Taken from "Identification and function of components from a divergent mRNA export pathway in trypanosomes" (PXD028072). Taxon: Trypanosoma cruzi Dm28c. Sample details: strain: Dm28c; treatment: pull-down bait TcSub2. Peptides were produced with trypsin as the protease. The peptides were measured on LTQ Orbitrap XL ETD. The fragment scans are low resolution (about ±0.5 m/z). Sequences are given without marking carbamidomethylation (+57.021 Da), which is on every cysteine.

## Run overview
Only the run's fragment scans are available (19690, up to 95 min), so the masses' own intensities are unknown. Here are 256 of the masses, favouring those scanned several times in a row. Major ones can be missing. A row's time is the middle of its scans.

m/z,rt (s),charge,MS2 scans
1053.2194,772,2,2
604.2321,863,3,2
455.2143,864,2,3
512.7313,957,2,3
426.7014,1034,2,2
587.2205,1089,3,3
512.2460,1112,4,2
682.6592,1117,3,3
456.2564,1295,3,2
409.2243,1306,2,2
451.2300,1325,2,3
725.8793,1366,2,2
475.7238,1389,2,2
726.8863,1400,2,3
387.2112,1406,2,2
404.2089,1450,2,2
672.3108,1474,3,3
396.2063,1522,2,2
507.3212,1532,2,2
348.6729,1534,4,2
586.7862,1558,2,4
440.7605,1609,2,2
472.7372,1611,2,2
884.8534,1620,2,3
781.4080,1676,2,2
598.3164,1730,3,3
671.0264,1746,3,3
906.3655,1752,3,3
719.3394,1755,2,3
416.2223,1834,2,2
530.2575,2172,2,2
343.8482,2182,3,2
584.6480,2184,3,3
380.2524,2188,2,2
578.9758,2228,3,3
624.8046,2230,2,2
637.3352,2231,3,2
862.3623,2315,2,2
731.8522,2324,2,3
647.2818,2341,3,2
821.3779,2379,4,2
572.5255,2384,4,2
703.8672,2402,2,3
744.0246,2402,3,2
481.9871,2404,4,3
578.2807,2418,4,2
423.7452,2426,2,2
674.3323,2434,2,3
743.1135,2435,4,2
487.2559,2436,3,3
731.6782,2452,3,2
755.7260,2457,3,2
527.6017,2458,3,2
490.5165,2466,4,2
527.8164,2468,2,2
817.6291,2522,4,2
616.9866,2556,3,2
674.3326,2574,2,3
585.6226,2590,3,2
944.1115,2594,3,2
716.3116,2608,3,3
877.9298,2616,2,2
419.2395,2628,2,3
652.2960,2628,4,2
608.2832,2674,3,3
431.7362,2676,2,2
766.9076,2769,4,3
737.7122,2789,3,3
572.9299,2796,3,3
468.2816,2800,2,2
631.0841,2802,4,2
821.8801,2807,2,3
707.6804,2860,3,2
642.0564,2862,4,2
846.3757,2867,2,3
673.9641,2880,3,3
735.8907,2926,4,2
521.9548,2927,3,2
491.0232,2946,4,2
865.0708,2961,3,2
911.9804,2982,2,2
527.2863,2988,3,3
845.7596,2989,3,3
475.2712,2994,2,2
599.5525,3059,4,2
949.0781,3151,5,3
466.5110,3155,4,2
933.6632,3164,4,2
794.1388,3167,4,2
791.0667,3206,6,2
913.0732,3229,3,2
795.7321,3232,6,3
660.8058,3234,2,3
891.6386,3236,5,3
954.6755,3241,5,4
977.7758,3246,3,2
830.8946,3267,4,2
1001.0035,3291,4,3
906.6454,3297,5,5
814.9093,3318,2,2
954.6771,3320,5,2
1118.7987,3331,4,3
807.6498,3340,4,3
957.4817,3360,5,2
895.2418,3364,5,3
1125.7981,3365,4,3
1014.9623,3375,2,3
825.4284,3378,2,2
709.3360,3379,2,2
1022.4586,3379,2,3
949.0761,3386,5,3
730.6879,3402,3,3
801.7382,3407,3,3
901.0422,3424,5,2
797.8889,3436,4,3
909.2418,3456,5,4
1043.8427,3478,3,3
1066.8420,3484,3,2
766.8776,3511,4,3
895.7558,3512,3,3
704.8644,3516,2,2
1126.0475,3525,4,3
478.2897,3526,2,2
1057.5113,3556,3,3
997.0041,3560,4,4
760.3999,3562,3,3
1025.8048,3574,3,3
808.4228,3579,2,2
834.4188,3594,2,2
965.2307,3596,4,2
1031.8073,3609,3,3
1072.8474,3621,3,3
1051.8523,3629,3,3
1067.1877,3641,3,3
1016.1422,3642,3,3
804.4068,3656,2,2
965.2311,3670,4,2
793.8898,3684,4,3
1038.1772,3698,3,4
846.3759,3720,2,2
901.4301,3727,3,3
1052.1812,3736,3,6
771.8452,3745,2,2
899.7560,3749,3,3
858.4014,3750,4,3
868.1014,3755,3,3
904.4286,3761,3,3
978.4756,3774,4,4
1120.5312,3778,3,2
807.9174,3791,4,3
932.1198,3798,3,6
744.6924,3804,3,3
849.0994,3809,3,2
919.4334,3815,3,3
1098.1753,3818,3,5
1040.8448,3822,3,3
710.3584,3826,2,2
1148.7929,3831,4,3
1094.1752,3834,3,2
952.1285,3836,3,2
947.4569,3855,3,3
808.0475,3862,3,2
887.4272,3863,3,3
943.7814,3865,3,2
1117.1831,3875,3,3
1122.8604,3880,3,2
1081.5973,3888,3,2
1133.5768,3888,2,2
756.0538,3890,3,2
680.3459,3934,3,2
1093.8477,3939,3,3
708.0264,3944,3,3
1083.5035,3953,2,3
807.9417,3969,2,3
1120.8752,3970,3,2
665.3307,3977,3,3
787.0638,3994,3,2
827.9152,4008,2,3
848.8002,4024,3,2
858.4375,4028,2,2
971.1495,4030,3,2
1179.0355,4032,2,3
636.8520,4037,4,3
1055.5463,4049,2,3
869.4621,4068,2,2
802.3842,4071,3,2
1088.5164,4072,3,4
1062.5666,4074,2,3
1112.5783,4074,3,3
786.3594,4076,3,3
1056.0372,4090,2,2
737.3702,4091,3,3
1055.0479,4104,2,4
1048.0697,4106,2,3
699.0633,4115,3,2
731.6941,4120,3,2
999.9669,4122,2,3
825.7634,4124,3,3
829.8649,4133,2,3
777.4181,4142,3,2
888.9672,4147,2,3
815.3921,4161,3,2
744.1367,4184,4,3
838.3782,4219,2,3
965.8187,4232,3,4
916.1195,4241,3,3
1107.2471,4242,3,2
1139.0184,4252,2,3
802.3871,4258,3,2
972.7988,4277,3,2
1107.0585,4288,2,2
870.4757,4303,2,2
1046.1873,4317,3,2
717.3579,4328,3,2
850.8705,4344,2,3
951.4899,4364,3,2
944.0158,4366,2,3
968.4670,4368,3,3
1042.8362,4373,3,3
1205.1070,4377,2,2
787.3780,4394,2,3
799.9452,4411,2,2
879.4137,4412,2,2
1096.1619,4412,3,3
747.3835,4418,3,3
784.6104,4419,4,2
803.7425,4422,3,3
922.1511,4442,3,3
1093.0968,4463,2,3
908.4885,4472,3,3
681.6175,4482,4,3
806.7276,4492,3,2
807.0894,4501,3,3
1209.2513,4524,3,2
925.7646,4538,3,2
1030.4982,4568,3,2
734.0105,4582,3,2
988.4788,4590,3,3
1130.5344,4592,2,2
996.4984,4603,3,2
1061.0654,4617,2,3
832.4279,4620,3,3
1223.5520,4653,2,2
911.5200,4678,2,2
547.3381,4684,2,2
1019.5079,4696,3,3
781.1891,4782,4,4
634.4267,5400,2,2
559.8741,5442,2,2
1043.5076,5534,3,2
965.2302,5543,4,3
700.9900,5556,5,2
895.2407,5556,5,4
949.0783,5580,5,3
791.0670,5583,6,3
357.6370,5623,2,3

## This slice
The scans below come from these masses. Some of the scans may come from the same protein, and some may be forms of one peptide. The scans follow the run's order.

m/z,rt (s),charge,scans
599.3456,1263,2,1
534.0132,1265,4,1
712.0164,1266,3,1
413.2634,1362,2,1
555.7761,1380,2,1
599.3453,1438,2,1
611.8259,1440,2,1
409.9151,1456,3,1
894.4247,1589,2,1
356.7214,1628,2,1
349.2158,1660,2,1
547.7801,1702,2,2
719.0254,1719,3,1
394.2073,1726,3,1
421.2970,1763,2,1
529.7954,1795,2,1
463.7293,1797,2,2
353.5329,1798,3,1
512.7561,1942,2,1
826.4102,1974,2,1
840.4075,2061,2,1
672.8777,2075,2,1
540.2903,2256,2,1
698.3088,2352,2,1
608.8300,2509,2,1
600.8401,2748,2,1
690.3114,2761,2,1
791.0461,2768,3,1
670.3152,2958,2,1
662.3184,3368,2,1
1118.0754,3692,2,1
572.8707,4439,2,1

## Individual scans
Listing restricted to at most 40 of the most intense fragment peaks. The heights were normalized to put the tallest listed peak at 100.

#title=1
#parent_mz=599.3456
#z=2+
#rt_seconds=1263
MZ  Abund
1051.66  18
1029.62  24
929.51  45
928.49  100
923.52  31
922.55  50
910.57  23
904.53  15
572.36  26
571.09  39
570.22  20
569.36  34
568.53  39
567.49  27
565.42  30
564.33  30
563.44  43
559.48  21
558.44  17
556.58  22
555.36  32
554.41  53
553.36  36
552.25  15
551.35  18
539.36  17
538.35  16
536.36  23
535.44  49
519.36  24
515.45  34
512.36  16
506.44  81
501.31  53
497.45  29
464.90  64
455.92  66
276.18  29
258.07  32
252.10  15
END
Assigned peaks: 276.18 (y2 +EK) | 519.36 (y4 +KD) | 928.49 (y8) | 464.90 (y8++) | 1029.62 (y9 +T) | 515.45 (y9++) | 551.35 (b6) | 922.55 (b9 +KKD) | 1051.66 (b10 +E) | 910.57 (y8-H2O) | 252.10 (b3-H2O) | 904.53 (b9-H2O) | 923.52 (b9 M+1) | 929.51 (y8 M+1)
Leading candidate: APTPALKKDEK (0.99)
Protein: Present in the outer mitochondrial membrane proteome 22 (C4B63_9g383, A0A2V2VUD0)

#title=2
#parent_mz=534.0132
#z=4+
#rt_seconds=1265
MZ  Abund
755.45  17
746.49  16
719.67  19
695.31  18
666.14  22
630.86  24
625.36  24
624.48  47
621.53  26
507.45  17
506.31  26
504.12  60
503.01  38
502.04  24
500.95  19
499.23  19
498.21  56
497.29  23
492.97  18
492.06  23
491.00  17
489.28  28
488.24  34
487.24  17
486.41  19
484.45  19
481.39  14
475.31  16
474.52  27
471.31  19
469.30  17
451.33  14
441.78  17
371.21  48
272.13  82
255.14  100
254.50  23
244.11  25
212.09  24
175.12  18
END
Assigned peaks: 244.11 (y2 +PK) | 624.48 (y6) | 695.31 (y7 +A) | 755.45 (b13++) | 504.12 (b13+++) | 746.49 (b13-H2O++) | 719.67 (y13++ or b12++) | 625.36 (y6 M+1)
Leading candidate: HSNNNEEKNNEKAPSPVPK (0.60)
Protein: Present in the outer mitochondrial membrane proteome 22 (C4B63_9g383, A0A2V2VUD0), if the peptide is right

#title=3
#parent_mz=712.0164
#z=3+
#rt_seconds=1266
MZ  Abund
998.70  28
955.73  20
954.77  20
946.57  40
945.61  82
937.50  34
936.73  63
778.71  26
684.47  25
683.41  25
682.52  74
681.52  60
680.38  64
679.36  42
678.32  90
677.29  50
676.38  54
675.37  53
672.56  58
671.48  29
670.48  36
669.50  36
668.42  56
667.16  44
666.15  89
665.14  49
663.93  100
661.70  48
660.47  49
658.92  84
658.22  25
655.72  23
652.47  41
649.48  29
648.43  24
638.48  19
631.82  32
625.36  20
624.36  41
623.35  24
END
Assigned peaks: 624.36 (y6) | 998.70 (y18++) | 655.72 (b11++) | 945.61 (b17++) | 625.36 (y6 M+1)
Leading candidate: HSNNNEEKNNEKAPSPVPK isolated at M+1 (0.60)
Protein: Present in the outer mitochondrial membrane proteome 22 (C4B63_9g383, A0A2V2VUD0), if the peptide is right

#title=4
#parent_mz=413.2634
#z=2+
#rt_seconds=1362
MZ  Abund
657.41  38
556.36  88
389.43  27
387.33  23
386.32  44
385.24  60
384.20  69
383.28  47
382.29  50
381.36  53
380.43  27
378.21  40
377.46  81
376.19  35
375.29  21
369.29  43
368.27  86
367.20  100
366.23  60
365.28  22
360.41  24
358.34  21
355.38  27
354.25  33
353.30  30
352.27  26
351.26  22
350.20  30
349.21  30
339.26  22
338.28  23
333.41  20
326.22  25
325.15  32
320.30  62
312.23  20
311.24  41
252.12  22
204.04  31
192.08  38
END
Assigned peaks: 556.36 (y5) | 657.41 (y6 +T) | 367.20 (b4) | 252.12 (b3-H2O)
Leading candidate: APTPALKK (0.80)
Protein: Present in the outer mitochondrial membrane proteome 22 (C4B63_9g383, A0A2V2VUD0), if the peptide is right

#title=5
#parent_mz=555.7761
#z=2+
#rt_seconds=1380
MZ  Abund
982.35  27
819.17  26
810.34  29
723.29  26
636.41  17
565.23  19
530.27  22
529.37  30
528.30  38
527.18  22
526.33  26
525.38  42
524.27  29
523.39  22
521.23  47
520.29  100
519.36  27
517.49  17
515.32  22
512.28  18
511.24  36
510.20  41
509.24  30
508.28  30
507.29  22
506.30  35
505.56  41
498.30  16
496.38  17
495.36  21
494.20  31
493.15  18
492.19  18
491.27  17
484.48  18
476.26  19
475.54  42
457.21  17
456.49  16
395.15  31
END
Assigned peaks: 395.15 (y3 +TM[Oxidation]K) | 494.20 (y4 +V) | 565.23 (y5 +A) | 636.41 (y6 +A) | 723.29 (y7 +S) | 810.34 (y8 +S) | 520.29 (y11++ +ASA) | 457.21 (b6-H2O)
Leading candidate: AASASSAAVTM[Oxidation]K (0.99)
Protein: Present in the outer mitochondrial membrane proteome 22 (C4B63_9g383, A0A2V2VUD0)

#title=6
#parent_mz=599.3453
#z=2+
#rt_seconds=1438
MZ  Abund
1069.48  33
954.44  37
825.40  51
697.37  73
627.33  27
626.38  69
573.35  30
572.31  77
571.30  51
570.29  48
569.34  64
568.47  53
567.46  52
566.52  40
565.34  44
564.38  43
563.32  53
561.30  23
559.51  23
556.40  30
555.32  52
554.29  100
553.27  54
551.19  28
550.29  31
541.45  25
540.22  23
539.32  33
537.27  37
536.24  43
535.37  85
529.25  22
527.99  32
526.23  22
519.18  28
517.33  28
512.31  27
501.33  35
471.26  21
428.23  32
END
Assigned peaks: 428.23 (y4) | 529.25 (y5 +T) | 626.38 (y6 +P) | 697.37 (y7 +A) | 825.40 (y8 +K) | 954.44 (y9 +E) | 1069.48 (y10 +D) | 535.37 (y10++) | 501.33 (b4) | 572.31 (b5 +A) | 512.31 (y5-NH3) | 526.23 (b10++ or y10-H2O++) | 573.35 (b5 M+1) | 627.33 (y6 M+1)
Leading candidate: KDEKAPTPALK (0.99)
Protein: Present in the outer mitochondrial membrane proteome 22 (C4B63_9g383, A0A2V2VUD0)

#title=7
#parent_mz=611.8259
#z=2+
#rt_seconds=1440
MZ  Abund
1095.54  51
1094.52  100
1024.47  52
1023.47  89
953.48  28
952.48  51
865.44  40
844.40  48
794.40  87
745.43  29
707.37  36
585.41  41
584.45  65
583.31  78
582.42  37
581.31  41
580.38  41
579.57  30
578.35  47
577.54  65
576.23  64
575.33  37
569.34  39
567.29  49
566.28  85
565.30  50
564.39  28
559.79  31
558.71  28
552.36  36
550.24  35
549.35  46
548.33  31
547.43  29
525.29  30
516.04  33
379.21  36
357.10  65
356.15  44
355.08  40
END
Assigned peaks: 379.21 (y3 +TMK) | 549.35 (y5 +AV) | 707.37 (y7 +SA) | 794.40 (y8 +S) | 865.44 (y9 +A) | 952.48 (y10 +S) | 1023.47 (y11 +A) | 1094.52 (y12 +A) | 745.43 (b9) | 844.40 (b10 +V) | 953.48 (y10 M+1) | 1024.47 (y11 M+1) | 1095.54 (y12 M+1)
Leading candidate: KAASASSAAVTMK (0.99)
Protein: Present in the outer mitochondrial membrane proteome 22 (C4B63_9g383, A0A2V2VUD0)

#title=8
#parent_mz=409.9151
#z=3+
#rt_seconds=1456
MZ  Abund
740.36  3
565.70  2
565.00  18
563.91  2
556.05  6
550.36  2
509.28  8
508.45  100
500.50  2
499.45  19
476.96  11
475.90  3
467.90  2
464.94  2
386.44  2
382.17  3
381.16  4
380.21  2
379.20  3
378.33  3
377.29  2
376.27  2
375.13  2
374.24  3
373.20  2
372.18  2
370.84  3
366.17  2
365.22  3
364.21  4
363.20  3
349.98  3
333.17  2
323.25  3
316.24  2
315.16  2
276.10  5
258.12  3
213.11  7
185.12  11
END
Assigned peaks: 276.10 (y2 +EK) | 464.94 (y8++) | 508.45 (y9++ +S) | 565.00 (y10++ +I) | 213.11 (b2 +VI) | 476.96 (b9++) | 258.12 (y2-H2O) | 499.45 (y9-H2O++) | 185.12 (a2)
Leading candidate: VISPALKKDEK (0.99)
Protein: Present in the outer mitochondrial membrane proteome 22 (C4B63_9g383, A0A2V2VUD0)

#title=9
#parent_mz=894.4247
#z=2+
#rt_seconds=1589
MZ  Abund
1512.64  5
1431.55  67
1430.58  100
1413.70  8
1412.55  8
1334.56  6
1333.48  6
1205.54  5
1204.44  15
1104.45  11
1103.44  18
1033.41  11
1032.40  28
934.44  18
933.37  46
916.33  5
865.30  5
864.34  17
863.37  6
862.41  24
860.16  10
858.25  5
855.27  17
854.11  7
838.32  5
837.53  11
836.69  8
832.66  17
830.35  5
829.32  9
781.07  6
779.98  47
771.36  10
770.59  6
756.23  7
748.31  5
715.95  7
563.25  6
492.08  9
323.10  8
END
Assigned peaks: 492.08 (y4) | 563.25 (y5 +A) | 748.31 (y7 +NA) | 862.41 (y8 +N) | 933.37 (y9 +A) | 1032.40 (y10 +V) | 1103.44 (y11 +A) | 1204.44 (y12 +T) | 1333.48 (y13 +E) | 1430.58 (y14 +P) | 715.95 (y14++) | 779.98 (y15++ +K) | 837.53 (y16++ +D) | 756.23 (b7) | 855.27 (b8 +V) | 1512.64 (b15) | 916.33 (y9-NH3) | 1412.55 (y14-H2O) | 863.37 (y8 M+1) | 934.44 (y9 M+1) | 1033.41 (y10 M+1) | 1104.45 (y11 M+1) | 1205.54 (y12 M+1) | 1334.56 (y13 M+1) | 1431.55 (y14 M+1)
Leading candidate: NDKPETAVANNAASEEK (0.99)
Protein: Present in the outer mitochondrial membrane proteome 22 (C4B63_9g383, A0A2V2VUD0)

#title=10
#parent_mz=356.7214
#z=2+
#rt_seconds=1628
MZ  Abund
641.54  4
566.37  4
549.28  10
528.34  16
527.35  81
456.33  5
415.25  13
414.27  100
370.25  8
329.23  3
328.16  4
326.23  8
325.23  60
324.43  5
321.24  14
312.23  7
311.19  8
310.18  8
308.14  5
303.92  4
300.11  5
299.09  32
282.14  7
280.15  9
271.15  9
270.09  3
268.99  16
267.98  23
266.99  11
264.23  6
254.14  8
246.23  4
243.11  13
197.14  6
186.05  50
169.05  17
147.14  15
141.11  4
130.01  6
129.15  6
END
Assigned peaks: 147.14 (y1 +K) | 246.23 (y2 +V) | 414.27 (y4 +AP) | 527.35 (y5 +I) | 264.23 (y5++) | 641.54 (y6 +N) | 321.24 (y6++) | 186.05 (b2 +AN) | 299.09 (b3 +I) | 370.25 (b4 +A) | 566.37 (b6 +PV) | 129.15 (y1-H2O) | 325.23 (y3-H2O) | 169.05 (b2-NH3) | 282.14 (b3-NH3) | 549.28 (b6-NH3) | 271.15 (a3) | 415.25 (y4 M+1) | 528.34 (y5 M+1)
Leading candidate: ANIAPVK (0.90)
Protein: Present in the outer mitochondrial membrane proteome 22 (C4B63_9g383, A0A2V2VUD0)

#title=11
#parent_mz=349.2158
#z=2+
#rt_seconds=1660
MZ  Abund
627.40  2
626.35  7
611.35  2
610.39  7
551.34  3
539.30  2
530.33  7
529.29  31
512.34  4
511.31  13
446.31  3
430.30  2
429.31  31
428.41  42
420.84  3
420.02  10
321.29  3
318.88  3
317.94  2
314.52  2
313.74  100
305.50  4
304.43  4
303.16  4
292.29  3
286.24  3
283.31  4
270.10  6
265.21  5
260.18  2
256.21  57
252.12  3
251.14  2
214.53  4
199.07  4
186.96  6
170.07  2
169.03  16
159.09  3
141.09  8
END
Compared with scan 6, this peptide measures about 500.26 Da lighter. The peaks in common include scan 6's y4, y5 and y6.
Assigned peaks: 260.18 (y2 +LK) | 428.41 (y4 +PA) | 529.29 (y5 +T) | 626.35 (y6 +P) | 313.74 (y6++) | 169.03 (b2 +AP) | 270.10 (b3 +T) | 551.34 (b6 +PAL) | 511.31 (y5-H2O) | 256.21 (y5-H2O++) | 252.12 (b3-H2O) | 141.09 (a2) | 530.33 (y5 M+1) | 627.40 (y6 M+1)
Leading candidate: APTPALK (0.80)
Protein: Present in the outer mitochondrial membrane proteome 22 (C4B63_9g383, A0A2V2VUD0), if the peptide is right

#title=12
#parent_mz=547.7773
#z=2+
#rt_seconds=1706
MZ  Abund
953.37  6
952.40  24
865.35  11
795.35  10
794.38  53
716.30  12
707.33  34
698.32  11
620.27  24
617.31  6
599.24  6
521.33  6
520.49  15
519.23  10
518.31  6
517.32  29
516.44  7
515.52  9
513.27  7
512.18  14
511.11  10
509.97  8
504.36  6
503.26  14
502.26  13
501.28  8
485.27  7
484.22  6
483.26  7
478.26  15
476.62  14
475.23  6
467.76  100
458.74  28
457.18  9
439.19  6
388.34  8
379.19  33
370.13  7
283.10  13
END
Against scan 5, this peptide measures about 16.00 Da lighter. Moved by the same mass: scan 5's y3 to 379.19, y4 to 478.26, y6 to 620.27, y7 to 707.33, y8 to 794.38.
Assigned peaks: 379.19 (y3 +TMK) | 478.26 (y4 +V) | 620.27 (y6 +AA) | 707.33 (y7 +S) | 794.38 (y8 +S) | 865.35 (y9 +A) | 952.40 (y10 +S) | 476.62 (y10++) | 512.18 (y11++ +A) | 475.23 (b6) | 617.31 (b8 +AA) | 716.30 (b9 +V) | 467.76 (y10-H2O++) | 283.10 (b4-H2O) | 370.13 (b5-H2O) | 457.18 (b6-H2O) | 599.24 (b8-H2O) | 698.32 (b9-H2O) | 795.35 (y8 M+1) | 953.37 (y10 M+1)
Leading candidate: AASASSAAVTMK (0.99)
Protein: Present in the outer mitochondrial membrane proteome 22 (C4B63_9g383, A0A2V2VUD0)

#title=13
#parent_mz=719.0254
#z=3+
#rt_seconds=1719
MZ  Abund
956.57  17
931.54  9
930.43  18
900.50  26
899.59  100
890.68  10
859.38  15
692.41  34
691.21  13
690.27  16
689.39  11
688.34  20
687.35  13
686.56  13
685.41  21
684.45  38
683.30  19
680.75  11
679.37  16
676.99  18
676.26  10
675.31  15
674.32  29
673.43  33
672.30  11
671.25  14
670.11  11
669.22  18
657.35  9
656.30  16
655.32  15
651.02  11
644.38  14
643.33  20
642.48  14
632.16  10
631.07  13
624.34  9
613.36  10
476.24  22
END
Relative to scan 9, the neutral mass is about 367.22 Da heavier. Shifted by that mass, divided by the ion's charge: scan 9's y4 to 859.38 (y8 here), y5 to 930.43 (y9 here), y14++ to 899.59 (y18++ here).
Assigned peaks: 643.33 (y6) | 859.38 (y8 +SE) | 930.43 (y9 +A) | 651.02 (y13++) | 899.59 (y18++) | 613.36 (b12++) | 692.41 (b14++ +AS) | 956.57 (b19++) | 931.54 (y9 M+1)
Leading candidate: NDKPETAVANNAASEEKAAPK (0.90)
Protein: Present in the outer mitochondrial membrane proteome 22 (C4B63_9g383, A0A2V2VUD0)

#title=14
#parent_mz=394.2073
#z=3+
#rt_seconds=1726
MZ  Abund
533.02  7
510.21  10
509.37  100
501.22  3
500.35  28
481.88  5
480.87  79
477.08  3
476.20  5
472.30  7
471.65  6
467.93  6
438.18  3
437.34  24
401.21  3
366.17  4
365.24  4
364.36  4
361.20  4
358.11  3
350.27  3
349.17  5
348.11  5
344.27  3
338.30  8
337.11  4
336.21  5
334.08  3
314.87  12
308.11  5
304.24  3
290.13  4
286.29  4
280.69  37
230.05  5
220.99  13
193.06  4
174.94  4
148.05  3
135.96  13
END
Assigned peaks: 174.94 (y1 +R) | 280.69 (y5++) | 338.30 (y6++ +D) | 437.34 (y8++ +VV) | 480.87 (y9++ +S) | 509.37 (y10++ +G) | 220.99 (b2 +YG) | 308.11 (b3 +S) | 314.87 (y9-H2O+++) | 500.35 (y10-H2O++) | 193.06 (a2) | 135.96 (Imm-Y)
Leading candidate: YGSVVDAASRR (0.95)
Protein: Present in the outer mitochondrial membrane proteome 22 (C4B63_9g383, A0A2V2VUD0)

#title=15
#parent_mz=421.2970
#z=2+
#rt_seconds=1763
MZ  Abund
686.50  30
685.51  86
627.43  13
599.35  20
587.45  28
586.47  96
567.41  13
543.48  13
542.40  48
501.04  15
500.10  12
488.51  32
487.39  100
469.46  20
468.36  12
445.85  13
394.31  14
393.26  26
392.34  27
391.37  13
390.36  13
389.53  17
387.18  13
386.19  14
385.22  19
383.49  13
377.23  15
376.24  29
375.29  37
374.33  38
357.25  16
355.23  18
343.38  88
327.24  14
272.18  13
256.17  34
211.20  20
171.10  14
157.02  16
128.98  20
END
Assigned peaks: 374.33 (y3 +VKK) | 487.39 (y4 +I) | 586.47 (y5 +V) | 685.51 (y6 +V) | 343.38 (y6++) | 157.02 (b2 +GV) | 256.17 (b3 +V) | 355.23 (b4 +V) | 468.36 (b5 +I) | 567.41 (b6 +V) | 357.25 (y3-NH3) | 327.24 (a4) | 488.51 (y4 M+1) | 587.45 (y5 M+1) | 686.50 (y6 M+1)
Leading candidate: GVVVIVKK (0.95)
Protein: Present in the outer mitochondrial membrane proteome 22 (C4B63_9g383, A0A2V2VUD0)

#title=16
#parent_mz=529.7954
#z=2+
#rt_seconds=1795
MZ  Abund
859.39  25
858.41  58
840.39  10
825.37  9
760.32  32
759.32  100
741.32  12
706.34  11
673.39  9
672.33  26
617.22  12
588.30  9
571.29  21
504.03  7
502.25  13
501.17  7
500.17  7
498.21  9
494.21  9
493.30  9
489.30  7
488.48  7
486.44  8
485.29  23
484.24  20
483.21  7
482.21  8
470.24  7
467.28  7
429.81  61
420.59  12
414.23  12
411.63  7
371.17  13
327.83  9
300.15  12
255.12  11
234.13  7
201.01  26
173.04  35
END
Assigned peaks: 234.13 (y2 +SK) | 371.17 (y3 +H) | 484.24 (y4 +L) | 571.29 (y5 +S) | 672.33 (y6 +T) | 759.32 (y7 +S) | 858.41 (y8 +V) | 429.81 (y8++) | 201.01 (b2 +SL) | 300.15 (b3 +V) | 825.37 (b8) | 467.28 (y4-NH3) | 327.83 (y6-H2O++) | 741.32 (y7-H2O) | 840.39 (y8-H2O) | 470.24 (b5-H2O) | 173.04 (a2) | 673.39 (y6 M+1) | 760.32 (y7 M+1) | 859.39 (y8 M+1)
Leading candidate: SLVSTSLHSK (0.99)
Protein: Present in the outer mitochondrial membrane proteome 22 (C4B63_9g383, A0A2V2VUD0)

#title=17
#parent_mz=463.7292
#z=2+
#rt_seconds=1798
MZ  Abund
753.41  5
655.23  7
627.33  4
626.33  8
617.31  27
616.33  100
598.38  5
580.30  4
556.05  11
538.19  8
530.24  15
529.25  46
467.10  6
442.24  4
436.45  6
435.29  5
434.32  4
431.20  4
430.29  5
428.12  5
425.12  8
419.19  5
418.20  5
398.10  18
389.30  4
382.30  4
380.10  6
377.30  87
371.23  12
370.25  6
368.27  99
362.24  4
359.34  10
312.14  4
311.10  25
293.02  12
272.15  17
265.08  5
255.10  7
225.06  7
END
Assigned peaks: 272.15 (y2 +PR) | 371.23 (y3 +V) | 442.24 (y4 +A) | 529.25 (y5 +S) | 265.08 (y5++) | 616.33 (y6 +S) | 753.41 (y7 +H) | 377.30 (y7++) | 311.10 (b2 +[Acetyl]-MH) | 398.10 (b3 +S) | 556.05 (b5 +SA) | 655.23 (b6 +V) | 255.10 (y2-NH3) | 425.12 (y4-NH3) | 598.38 (y6-H2O) | 368.27 (y7-H2O++) | 293.02 (b2-H2O) | 380.10 (b3-H2O) | 467.10 (b4-H2O) | 538.19 (b5-H2O) | 370.25 (a3) | 530.24 (y5 M+1) | 617.31 (y6 M+1)
Leading candidate: [Acetyl]-MHSSAVPR (0.99)
Protein: Present in the outer mitochondrial membrane proteome 22 (C4B63_9g383, A0A2V2VUD0)

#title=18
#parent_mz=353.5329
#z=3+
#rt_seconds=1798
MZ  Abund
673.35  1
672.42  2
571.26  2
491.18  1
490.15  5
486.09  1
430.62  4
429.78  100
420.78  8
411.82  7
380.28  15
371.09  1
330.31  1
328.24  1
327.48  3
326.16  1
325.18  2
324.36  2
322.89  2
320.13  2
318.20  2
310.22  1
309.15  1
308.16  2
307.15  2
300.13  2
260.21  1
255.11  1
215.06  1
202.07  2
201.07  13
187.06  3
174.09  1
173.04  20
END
The same neutral mass as scan 16, at another charge and at about the same time. The peaks in common include scan 16's b2, b3 and y8++.
Assigned peaks: 380.28 (y7++) | 429.78 (y8++ +V) | 201.07 (b2 +SL) | 300.13 (b3 +V) | 420.78 (y8-H2O++) | 173.04 (a2)
Leading candidate: SLVSTSLHSK (0.99)
Protein: Present in the outer mitochondrial membrane proteome 22 (C4B63_9g383, A0A2V2VUD0)

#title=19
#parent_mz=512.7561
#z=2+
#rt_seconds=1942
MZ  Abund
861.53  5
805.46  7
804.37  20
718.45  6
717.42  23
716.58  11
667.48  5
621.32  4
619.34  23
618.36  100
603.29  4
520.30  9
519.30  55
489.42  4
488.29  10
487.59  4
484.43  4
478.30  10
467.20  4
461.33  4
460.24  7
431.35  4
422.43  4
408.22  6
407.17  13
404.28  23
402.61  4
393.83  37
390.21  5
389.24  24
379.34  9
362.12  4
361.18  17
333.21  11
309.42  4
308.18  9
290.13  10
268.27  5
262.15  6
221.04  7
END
Relative to scan 14, the neutral mass is about 156.10 Da lighter. Shared peaks include scan 14's b2 and b3. Shifted by that mass, divided by the ion's charge: that scan's y10++ to 431.35 (y9++ here).
Assigned peaks: 262.15 (y2 +SR) | 333.21 (y3 +A) | 404.28 (y4 +A) | 519.30 (y5 +D) | 618.36 (y6 +V) | 717.42 (y7 +V) | 804.37 (y8 +S) | 861.53 (y9 +G) | 431.35 (y9++) | 221.04 (b2 +YG) | 308.18 (b3 +S) | 407.17 (b4 +V) | 621.32 (b6 +VD) | 393.83 (y8-H2O++) | 290.13 (b3-H2O) | 389.24 (b4-H2O) | 488.29 (b5-H2O) | 603.29 (b6-H2O) | 379.34 (a4) | 478.30 (a5) | 489.42 (b5-H2O M+1) | 520.30 (y5 M+1) | 619.34 (y6 M+1) | 718.45 (y7 M+1) | 805.46 (y8 M+1)
Leading candidate: YGSVVDAASR (0.99)
Protein: Present in the outer mitochondrial membrane proteome 22 (C4B63_9g383, A0A2V2VUD0)

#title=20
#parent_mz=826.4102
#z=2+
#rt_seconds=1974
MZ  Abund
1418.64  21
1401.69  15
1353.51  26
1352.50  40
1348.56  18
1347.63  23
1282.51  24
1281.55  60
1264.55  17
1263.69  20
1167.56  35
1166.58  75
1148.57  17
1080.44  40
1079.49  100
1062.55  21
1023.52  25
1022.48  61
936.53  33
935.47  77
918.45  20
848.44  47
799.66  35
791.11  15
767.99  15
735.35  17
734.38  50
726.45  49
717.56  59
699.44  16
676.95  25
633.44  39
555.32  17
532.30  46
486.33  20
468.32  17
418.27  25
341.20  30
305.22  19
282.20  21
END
Assigned peaks: 305.22 (y3 +ASK) | 418.27 (y4 +L) | 532.30 (y5 +N) | 633.44 (y6 +T) | 734.38 (y7 +T) | 848.44 (y8 +N) | 935.47 (y9 +S) | 1022.48 (y10 +S) | 1079.49 (y11 +G) | 1166.58 (y12 +S) | 1281.55 (y13 +D) | 1352.50 (y14 +A) | 676.95 (y14++) | 726.45 (y15++ +V) | 486.33 (b5) | 918.45 (b10) | 1347.63 (b14) | 1418.64 (b15 +A) | 1062.55 (y11-NH3) | 1148.57 (y12-H2O) | 767.99 (y16-H2O++) | 282.20 (b3-H2O) | 555.32 (b6-H2O) | 699.44 (b8-H2O) | 1401.69 (b15-NH3) | 468.32 (b5-H2O or y9++) | 735.35 (y7 M+1) | 936.53 (y9 M+1) | 1023.52 (y10 M+1) | 1080.44 (y11 M+1) | 1167.56 (y12 M+1) | 1282.51 (y13 M+1) | 1348.56 (b14 M+1) | 1353.51 (y14 M+1)
Leading candidate: VTVADSGSSNTTNLASK (0.99)
Protein: Present in the outer mitochondrial membrane proteome 22 (C4B63_9g383, A0A2V2VUD0)

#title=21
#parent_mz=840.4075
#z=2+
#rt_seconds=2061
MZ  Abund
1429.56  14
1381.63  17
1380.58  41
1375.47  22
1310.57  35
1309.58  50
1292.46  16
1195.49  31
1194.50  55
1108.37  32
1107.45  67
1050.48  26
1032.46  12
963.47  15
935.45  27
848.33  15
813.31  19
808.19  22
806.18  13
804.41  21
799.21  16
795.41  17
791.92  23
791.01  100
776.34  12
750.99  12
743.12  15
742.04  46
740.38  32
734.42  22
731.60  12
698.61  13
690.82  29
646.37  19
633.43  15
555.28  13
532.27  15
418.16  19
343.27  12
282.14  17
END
Assigned peaks: 418.16 (y4) | 532.27 (y5 +N) | 633.43 (y6 +T) | 734.42 (y7 +T) | 848.33 (y8 +N) | 963.47 (y9 +S[Formyl]) | 1050.48 (y10 +S) | 1107.45 (y11 +G) | 1194.50 (y12 +S) | 1309.58 (y13 +D) | 1380.58 (y14 +A) | 690.82 (y14++) | 740.38 (y15++ +V) | 791.01 (y16++ +T) | 1375.47 (b14) | 1032.46 (y10-H2O) | 1292.46 (y13-NH3) | 646.37 (y13-H2O++) | 282.14 (b3-H2O) | 555.28 (b6-H2O) | 1429.56 (b15-NH3) | 343.27 (a4) | 1108.37 (y11 M+1) | 1195.49 (y12 M+1) | 1310.57 (y13 M+1) | 1381.63 (y14 M+1)
Leading candidate: VTVADSGSS[Formyl]NTTNLASK (0.45); else VTVADSGS[Formyl]SNTTNLASK (0.45)
Protein: Present in the outer mitochondrial membrane proteome 22 (C4B63_9g383, A0A2V2VUD0)

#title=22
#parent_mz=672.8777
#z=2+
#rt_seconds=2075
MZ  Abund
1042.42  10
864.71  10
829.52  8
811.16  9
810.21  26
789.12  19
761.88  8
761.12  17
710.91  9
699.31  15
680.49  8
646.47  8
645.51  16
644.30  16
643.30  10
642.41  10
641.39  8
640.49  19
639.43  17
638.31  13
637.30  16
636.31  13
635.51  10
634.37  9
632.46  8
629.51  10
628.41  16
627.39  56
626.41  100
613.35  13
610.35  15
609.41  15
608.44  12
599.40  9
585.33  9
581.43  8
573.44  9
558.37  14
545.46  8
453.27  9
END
Assigned peaks: 545.46 (y5) | 644.30 (y6 +V) | 829.52 (y8 +NA) | 1042.42 (y10 or b10)
Leading candidate: KSSNVNAVLEVGK (0.99)
Protein: a variant or close relative of Present in the outer mitochondrial membrane proteome 22 (C4B63_9g383, A0A2V2VUD0)

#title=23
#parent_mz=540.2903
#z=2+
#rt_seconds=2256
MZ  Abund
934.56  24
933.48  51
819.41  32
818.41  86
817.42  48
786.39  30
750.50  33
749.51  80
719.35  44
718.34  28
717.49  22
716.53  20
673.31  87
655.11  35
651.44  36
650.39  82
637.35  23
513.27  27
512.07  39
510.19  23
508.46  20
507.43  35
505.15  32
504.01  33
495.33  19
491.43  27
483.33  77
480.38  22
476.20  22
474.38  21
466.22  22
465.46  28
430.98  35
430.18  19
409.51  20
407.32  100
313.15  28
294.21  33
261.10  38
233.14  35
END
Assigned peaks: 294.21 (y2 +FK) | 407.32 (y3 +L) | 650.39 (y5 +KD) | 749.51 (y6 +V) | 483.33 (y8++ +SE) | 512.07 (y9++ +G) | 430.18 (b5) | 673.31 (b7 +KD) | 786.39 (b8 +L) | 933.48 (b9 +F) | 474.38 (y8-H2O++) | 313.15 (b4-H2O) | 651.44 (y5 M+1) | 750.50 (y6 M+1) | 934.56 (b9 M+1)
Leading candidate: GGSEVKDLFK (0.99)
Protein: Present in the outer mitochondrial membrane proteome 22 (C4B63_9g383, A0A2V2VUD0)

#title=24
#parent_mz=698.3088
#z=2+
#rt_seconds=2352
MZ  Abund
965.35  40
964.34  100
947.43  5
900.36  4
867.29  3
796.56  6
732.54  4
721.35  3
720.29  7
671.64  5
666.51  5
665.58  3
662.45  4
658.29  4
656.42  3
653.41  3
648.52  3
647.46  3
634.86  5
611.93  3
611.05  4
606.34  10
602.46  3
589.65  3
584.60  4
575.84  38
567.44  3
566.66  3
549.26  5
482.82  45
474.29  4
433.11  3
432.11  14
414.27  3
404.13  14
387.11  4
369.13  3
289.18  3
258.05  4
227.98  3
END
Assigned peaks: 289.18 (y3 +GGR) | 549.26 (y5 +PY) | 606.34 (y6 +G) | 720.29 (y7 +N) | 867.29 (y8 +M[Oxidation]) | 964.34 (y9 +P) | 482.82 (y9++) | 575.84 (y10++ +W) | 432.11 (b4) | 947.43 (y9-NH3) | 227.98 (b3-H2O) | 414.27 (b4-H2O) | 658.29 (b6-H2O) | 404.13 (a4) | 433.11 (b4 M+1) | 721.35 (y7 M+1) | 965.35 (y9 M+1)
Leading candidate: SSAWPM[Oxidation]NGPYGGR (0.99)
Protein: Present in the outer mitochondrial membrane proteome 22 (C4B63_9g383, A0A2V2VUD0)

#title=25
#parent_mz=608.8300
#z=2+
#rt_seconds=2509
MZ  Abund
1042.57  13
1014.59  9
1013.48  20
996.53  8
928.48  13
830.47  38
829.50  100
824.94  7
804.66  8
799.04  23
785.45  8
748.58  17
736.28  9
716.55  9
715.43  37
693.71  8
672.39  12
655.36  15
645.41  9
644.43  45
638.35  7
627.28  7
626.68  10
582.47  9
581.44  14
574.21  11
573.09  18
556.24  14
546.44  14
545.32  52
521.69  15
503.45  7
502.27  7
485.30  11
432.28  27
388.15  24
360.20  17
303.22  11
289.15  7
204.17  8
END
Against scan 22, the neutral mass is about 128.10 Da lighter. Recurring here: that scan's y5, y6 and y8.
Assigned peaks: 204.17 (y2 +GK) | 303.22 (y3 +V) | 432.28 (y4 +E) | 545.32 (y5 +L) | 644.43 (y6 +V) | 715.43 (y7 +A) | 829.50 (y8 +N) | 928.48 (y9 +V) | 1042.57 (y10 +N) | 289.15 (b3 +SSN) | 388.15 (b4 +V) | 502.27 (b5 +N) | 672.39 (b7 +AV) | 785.45 (b8 +L) | 1013.48 (b10 +EV) | 627.28 (y6-NH3) | 485.30 (b5-NH3) | 556.24 (b6-NH3) | 655.36 (b7-NH3) | 996.53 (b10-NH3) | 360.20 (a4) | 546.44 (y5 M+1) | 645.41 (y6 M+1) | 716.55 (y7 M+1) | 830.47 (y8 M+1) | 1014.59 (b10 M+1)
Leading candidate: SSNVNAVLEVGK (0.99)
Protein: a variant or close relative of Present in the outer mitochondrial membrane proteome 22 (C4B63_9g383, A0A2V2VUD0)

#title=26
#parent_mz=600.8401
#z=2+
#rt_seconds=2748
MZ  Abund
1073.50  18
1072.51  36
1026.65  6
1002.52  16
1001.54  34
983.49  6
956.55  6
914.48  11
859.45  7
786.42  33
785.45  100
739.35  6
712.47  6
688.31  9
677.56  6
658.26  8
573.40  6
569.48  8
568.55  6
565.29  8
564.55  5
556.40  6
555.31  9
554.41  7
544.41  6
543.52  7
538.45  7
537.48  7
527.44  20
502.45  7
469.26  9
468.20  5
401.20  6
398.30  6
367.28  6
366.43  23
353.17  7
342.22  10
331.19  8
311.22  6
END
Assigned peaks: 401.20 (y3 +LLR) | 502.45 (y4 +T) | 688.31 (y5 +W) | 785.45 (y6 +P) | 914.48 (y7 +E) | 1001.54 (y8 +S) | 1072.51 (y9 +A) | 1026.65 (b9) | 983.49 (y8-H2O) | 398.30 (b4-H2O) | 786.42 (y6 M+1) | 1002.52 (y8 M+1) | 1073.50 (y9 M+1)
Leading candidate: KASEPWTLLR (0.99)
Protein: Present in the outer mitochondrial membrane proteome 22 (C4B63_9g383, A0A2V2VUD0)

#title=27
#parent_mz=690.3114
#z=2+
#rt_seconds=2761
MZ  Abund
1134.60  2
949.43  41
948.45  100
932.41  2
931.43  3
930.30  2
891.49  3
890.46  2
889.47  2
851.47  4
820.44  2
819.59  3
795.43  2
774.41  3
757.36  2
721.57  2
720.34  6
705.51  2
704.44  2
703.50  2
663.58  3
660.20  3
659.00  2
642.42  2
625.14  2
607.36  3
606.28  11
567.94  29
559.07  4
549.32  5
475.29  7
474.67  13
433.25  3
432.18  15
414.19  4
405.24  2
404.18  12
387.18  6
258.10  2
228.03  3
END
Relative to scan 24, this peptide measures about 15.99 Da lighter. Recurring here: scan 24's b4, y5, y6 and y7. Shifted by that mass, divided by the ion's charge: that scan's y8 to 851.47, y9 to 948.45, y9++ to 474.67, y10++ to 567.94.
Assigned peaks: 549.32 (y5) | 606.28 (y6 +G) | 720.34 (y7 +N) | 851.47 (y8 +M) | 948.45 (y9 +P) | 474.67 (y9++) | 1134.60 (y10 +W) | 567.94 (y10++) | 432.18 (b4) | 660.20 (b6 +PM) | 774.41 (b7 +N) | 931.43 (y9-NH3) | 228.03 (b3-H2O) | 414.19 (b4-H2O) | 642.42 (b6-H2O) | 757.36 (b7-NH3) | 404.18 (a4) | 433.25 (b4 M+1) | 607.36 (y6 M+1) | 932.41 (y9-NH3 M+1) | 949.43 (y9 M+1)
Leading candidate: SSAWPMNGPYGGR (0.99)
Protein: Present in the outer mitochondrial membrane proteome 22 (C4B63_9g383, A0A2V2VUD0)

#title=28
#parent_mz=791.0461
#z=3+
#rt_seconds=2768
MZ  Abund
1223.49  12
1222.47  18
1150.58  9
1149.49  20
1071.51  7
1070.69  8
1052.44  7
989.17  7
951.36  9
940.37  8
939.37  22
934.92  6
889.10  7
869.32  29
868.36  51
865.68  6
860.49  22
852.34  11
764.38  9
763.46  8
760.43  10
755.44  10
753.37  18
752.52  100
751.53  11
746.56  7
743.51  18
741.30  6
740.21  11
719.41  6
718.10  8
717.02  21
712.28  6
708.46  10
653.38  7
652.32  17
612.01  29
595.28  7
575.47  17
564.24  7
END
Assigned peaks: 595.28 (y5) | 652.32 (y6 +G) | 852.34 (y8 +AE) | 939.37 (y9 +S) | 1222.47 (y11 +PW) | 612.01 (y11++) | 752.52 (y14++ +PPS) | 740.21 (b8) | 868.36 (b9 +Q) | 1149.49 (b12 +PPS) | 575.47 (b12++) | 717.02 (b14++ +PW) | 760.43 (b15++ +S) | 860.49 (b17++ +AE) | 889.10 (b18++ +G) | 989.17 (b20++ +SL) | 764.38 (y7-NH3) | 743.51 (y14-H2O++) | 712.28 (a8) | 1070.69 (b21++ or y21-H2O++) | 653.38 (y6 M+1) | 741.30 (b8 M+1) | 869.32 (b9 M+1) | 940.37 (y9 M+1) | 1150.58 (b12 M+1) | 1223.49 (y11 M+1)
Leading candidate: RGPPGAGM[Oxidation]QPPSPWSAEGSLYGR (0.90)
Protein: Present in the outer mitochondrial membrane proteome 22 (C4B63_9g383, A0A2V2VUD0)

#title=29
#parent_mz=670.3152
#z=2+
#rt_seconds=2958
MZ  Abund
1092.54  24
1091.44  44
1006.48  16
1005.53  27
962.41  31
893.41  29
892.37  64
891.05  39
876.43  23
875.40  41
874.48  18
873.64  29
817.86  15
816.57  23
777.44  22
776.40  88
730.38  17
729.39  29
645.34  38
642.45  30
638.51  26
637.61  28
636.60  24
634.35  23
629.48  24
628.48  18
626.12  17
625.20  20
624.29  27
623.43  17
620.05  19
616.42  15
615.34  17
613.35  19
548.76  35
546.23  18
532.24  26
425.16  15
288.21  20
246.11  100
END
Assigned peaks: 288.21 (y2 +LR) | 532.24 (y4 +ED) | 645.34 (y5 +L) | 776.40 (y6 +M) | 875.40 (y7 +V) | 962.41 (y8 +S) | 1091.44 (y9 +E) | 546.23 (y9++ or b5-H2O) | 777.44 (y6 M+1) | 876.43 (y7 M+1) | 1092.54 (y9 M+1)
Leading candidate: TM[Oxidation]ESVMLEDLR (0.99)
Protein: Present in the outer mitochondrial membrane proteome 22 (C4B63_9g383, A0A2V2VUD0)

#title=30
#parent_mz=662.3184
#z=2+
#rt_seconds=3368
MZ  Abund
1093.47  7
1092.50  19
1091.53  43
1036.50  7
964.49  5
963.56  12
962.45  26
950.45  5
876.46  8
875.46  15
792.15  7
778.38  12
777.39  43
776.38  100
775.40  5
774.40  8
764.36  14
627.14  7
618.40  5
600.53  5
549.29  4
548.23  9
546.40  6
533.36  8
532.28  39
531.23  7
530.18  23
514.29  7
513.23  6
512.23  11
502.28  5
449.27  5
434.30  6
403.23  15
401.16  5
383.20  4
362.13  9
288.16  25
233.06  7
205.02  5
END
Relative to scan 29, the neutral mass is about 15.99 Da lighter. Shared peaks include that scan's y2, y4, y6, y7, y8 and y9.
Assigned peaks: 288.16 (y2 +LR) | 403.23 (y3 +D) | 532.28 (y4 +E) | 776.38 (y6 +ML) | 875.46 (y7 +V) | 962.45 (y8 +S) | 1091.53 (y9 +E) | 546.40 (y9++) | 233.06 (b2 +TM) | 362.13 (b3 +E) | 449.27 (b4 +S) | 548.23 (b5 +V) | 1036.50 (b9) | 514.29 (y4-H2O) | 530.18 (b5-H2O) | 774.40 (b7-H2O) | 205.02 (a2) | 764.36 (a7) | 533.36 (y4 M+1) | 549.29 (b5 M+1) | 775.40 (b7-H2O M+1) | 777.39 (y6 M+1) | 876.46 (y7 M+1) | 963.56 (y8 M+1) | 1092.50 (y9 M+1)
Leading candidate: TMESVMLEDLR (0.99)
Protein: Present in the outer mitochondrial membrane proteome 22 (C4B63_9g383, A0A2V2VUD0)

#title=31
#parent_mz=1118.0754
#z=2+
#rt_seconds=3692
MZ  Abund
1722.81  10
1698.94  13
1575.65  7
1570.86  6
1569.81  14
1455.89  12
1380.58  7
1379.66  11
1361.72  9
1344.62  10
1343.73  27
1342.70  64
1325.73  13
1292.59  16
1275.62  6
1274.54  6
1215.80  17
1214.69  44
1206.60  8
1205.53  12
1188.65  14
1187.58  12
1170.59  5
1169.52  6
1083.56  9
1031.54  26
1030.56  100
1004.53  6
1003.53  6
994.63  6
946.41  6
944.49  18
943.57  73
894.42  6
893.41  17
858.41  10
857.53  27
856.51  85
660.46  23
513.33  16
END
Assigned peaks: 513.33 (y5) | 660.46 (y6 +F) | 856.51 (y8 +PV) | 943.57 (y9 +S) | 1030.56 (y10 +S) | 1214.69 (y12 +LA) | 1342.70 (y13 +Q) | 1455.89 (y14 +I) | 1569.81 (y15 +N) | 1698.94 (y16 +E) | 893.41 (b9) | 1205.53 (b12 +QLA) | 1292.59 (b13 +S) | 1379.66 (b14 +S) | 1575.65 (b16 +PV) | 1722.81 (b17 +F) | 1083.56 (y11-H2O) | 1325.73 (y13-NH3) | 1003.53 (b10-H2O) | 1187.58 (b12-H2O) | 1188.65 (b12-NH3) | 1274.54 (b13-H2O) | 1275.62 (b13-NH3) | 1361.72 (b14-H2O) | 857.53 (y8 M+1) | 894.42 (b9 M+1) | 944.49 (y9 M+1) | 1031.54 (y10 M+1) | 1206.60 (b12 M+1) | 1215.80 (y12 M+1) | 1343.73 (y13 M+1) | 1380.58 (b14 M+1) | 1570.86 (y15 M+1)
Leading candidate: SSGAAYENIQLASSPVFGPALR (0.90)
Protein: Present in the outer mitochondrial membrane proteome 22 (C4B63_9g383, A0A2V2VUD0)

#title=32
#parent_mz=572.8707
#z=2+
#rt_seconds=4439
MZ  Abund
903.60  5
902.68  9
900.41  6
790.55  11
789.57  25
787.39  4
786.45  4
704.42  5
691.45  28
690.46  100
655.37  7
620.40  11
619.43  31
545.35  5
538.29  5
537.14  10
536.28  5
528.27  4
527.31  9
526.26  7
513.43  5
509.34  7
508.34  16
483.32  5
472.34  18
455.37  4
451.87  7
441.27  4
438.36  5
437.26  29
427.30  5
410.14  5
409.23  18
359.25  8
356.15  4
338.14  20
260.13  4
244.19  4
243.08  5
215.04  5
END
Assigned peaks: 260.13 (y2 +LK) | 359.25 (y3 +V) | 472.34 (y4 +L) | 619.43 (y5 +F) | 690.46 (y6 +A) | 789.57 (y7 +V) | 902.68 (y8 +L) | 451.87 (y8++) | 356.15 (b3 +ELL) | 526.26 (b5 +VA) | 786.45 (b7 +FL) | 338.14 (b3-H2O) | 437.26 (b4-H2O) | 655.37 (b6-H2O) | 427.30 (a4) | 508.34 (b5-H2O or y9++) | 438.36 (b4-H2O M+1) | 620.40 (y5 M+1) | 691.45 (y6 M+1) | 790.55 (y7 M+1) | 903.60 (y8 M+1)
Leading candidate: ELLVAFLVLK (0.99)
Protein: Present in the outer mitochondrial membrane proteome 22 (C4B63_9g383, A0A2V2VUD0)

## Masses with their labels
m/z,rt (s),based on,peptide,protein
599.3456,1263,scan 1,APTPALKKDEK,Present in the outer mitochondrial membrane proteome 22 (A0A2V2VUD0)
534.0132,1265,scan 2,HSNNNEEKNNEKAPSPVPK (uncertain),"Present in the outer mitochondrial membrane proteome 22 (A0A2V2VUD0), if the peptide is right"
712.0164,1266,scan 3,HSNNNEEKNNEKAPSPVPK isolated at M+1 (uncertain),"Present in the outer mitochondrial membrane proteome 22 (A0A2V2VUD0), if the peptide is right"
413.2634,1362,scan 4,APTPALKK (uncertain),"Present in the outer mitochondrial membrane proteome 22 (A0A2V2VUD0), if the peptide is right"
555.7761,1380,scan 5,AASASSAAVTM[Oxidation]K,Present in the outer mitochondrial membrane proteome 22 (A0A2V2VUD0)
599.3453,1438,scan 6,KDEKAPTPALK,Present in the outer mitochondrial membrane proteome 22 (A0A2V2VUD0)
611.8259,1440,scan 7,KAASASSAAVTMK,Present in the outer mitochondrial membrane proteome 22 (A0A2V2VUD0)
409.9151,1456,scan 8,VISPALKKDEK,Present in the outer mitochondrial membrane proteome 22 (A0A2V2VUD0)
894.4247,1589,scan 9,NDKPETAVANNAASEEK,Present in the outer mitochondrial membrane proteome 22 (A0A2V2VUD0)
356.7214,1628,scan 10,ANIAPVK,Present in the outer mitochondrial membrane proteome 22 (A0A2V2VUD0)
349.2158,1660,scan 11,APTPALK (uncertain),"Present in the outer mitochondrial membrane proteome 22 (A0A2V2VUD0), if the peptide is right"
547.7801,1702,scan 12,AASASSAAVTMK,Present in the outer mitochondrial membrane proteome 22 (A0A2V2VUD0)
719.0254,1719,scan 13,NDKPETAVANNAASEEKAAPK,Present in the outer mitochondrial membrane proteome 22 (A0A2V2VUD0)
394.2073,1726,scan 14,YGSVVDAASRR,Present in the outer mitochondrial membrane proteome 22 (A0A2V2VUD0)
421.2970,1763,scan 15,GVVVIVKK,Present in the outer mitochondrial membrane proteome 22 (A0A2V2VUD0)
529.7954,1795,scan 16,SLVSTSLHSK,Present in the outer mitochondrial membrane proteome 22 (A0A2V2VUD0)
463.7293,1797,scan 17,[Acetyl]-MHSSAVPR,Present in the outer mitochondrial membrane proteome 22 (A0A2V2VUD0)
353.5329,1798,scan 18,SLVSTSLHSK,Present in the outer mitochondrial membrane proteome 22 (A0A2V2VUD0)
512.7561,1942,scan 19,YGSVVDAASR,Present in the outer mitochondrial membrane proteome 22 (A0A2V2VUD0)
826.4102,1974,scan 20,VTVADSGSSNTTNLASK,Present in the outer mitochondrial membrane proteome 22 (A0A2V2VUD0)
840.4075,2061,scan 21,VTVADSGSS[Formyl]NTTNLASK (site uncertain),Present in the outer mitochondrial membrane proteome 22 (A0A2V2VUD0)
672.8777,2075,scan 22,KSSNVNAVLEVGK,a variant or close relative of Present in the outer mitochondrial membrane proteome 22 (A0A2V2VUD0)
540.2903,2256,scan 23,GGSEVKDLFK,Present in the outer mitochondrial membrane proteome 22 (A0A2V2VUD0)
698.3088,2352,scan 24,SSAWPM[Oxidation]NGPYGGR,Present in the outer mitochondrial membrane proteome 22 (A0A2V2VUD0)
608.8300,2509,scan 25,SSNVNAVLEVGK,a variant or close relative of Present in the outer mitochondrial membrane proteome 22 (A0A2V2VUD0)
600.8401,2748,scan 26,KASEPWTLLR,Present in the outer mitochondrial membrane proteome 22 (A0A2V2VUD0)
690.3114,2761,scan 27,SSAWPMNGPYGGR,Present in the outer mitochondrial membrane proteome 22 (A0A2V2VUD0)
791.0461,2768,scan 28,RGPPGAGM[Oxidation]QPPSPWSAEGSLYGR,Present in the outer mitochondrial membrane proteome 22 (A0A2V2VUD0)
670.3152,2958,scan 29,TM[Oxidation]ESVMLEDLR,Present in the outer mitochondrial membrane proteome 22 (A0A2V2VUD0)
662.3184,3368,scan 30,TMESVMLEDLR,Present in the outer mitochondrial membrane proteome 22 (A0A2V2VUD0)
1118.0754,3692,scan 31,SSGAAYENIQLASSPVFGPALR,Present in the outer mitochondrial membrane proteome 22 (A0A2V2VUD0)
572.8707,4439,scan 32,ELLVAFLVLK,Present in the outer mitochondrial membrane proteome 22 (A0A2V2VUD0)

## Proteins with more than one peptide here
- Scans 1, 5, 6, 7, 8, 9, 10, 12, 13, 14, 15, 16, 17, 18, 19, 20, 21, 22, 23, 24, 25, 26, 27, 28, 29, 30, 31 and 32: 23 peptides of Present in the outer mitochondrial membrane proteome 22 (C4B63_9g383, A0A2V2VUD0) or of its close relatives. Scans 2, 3, 4 and 11 may belong here too.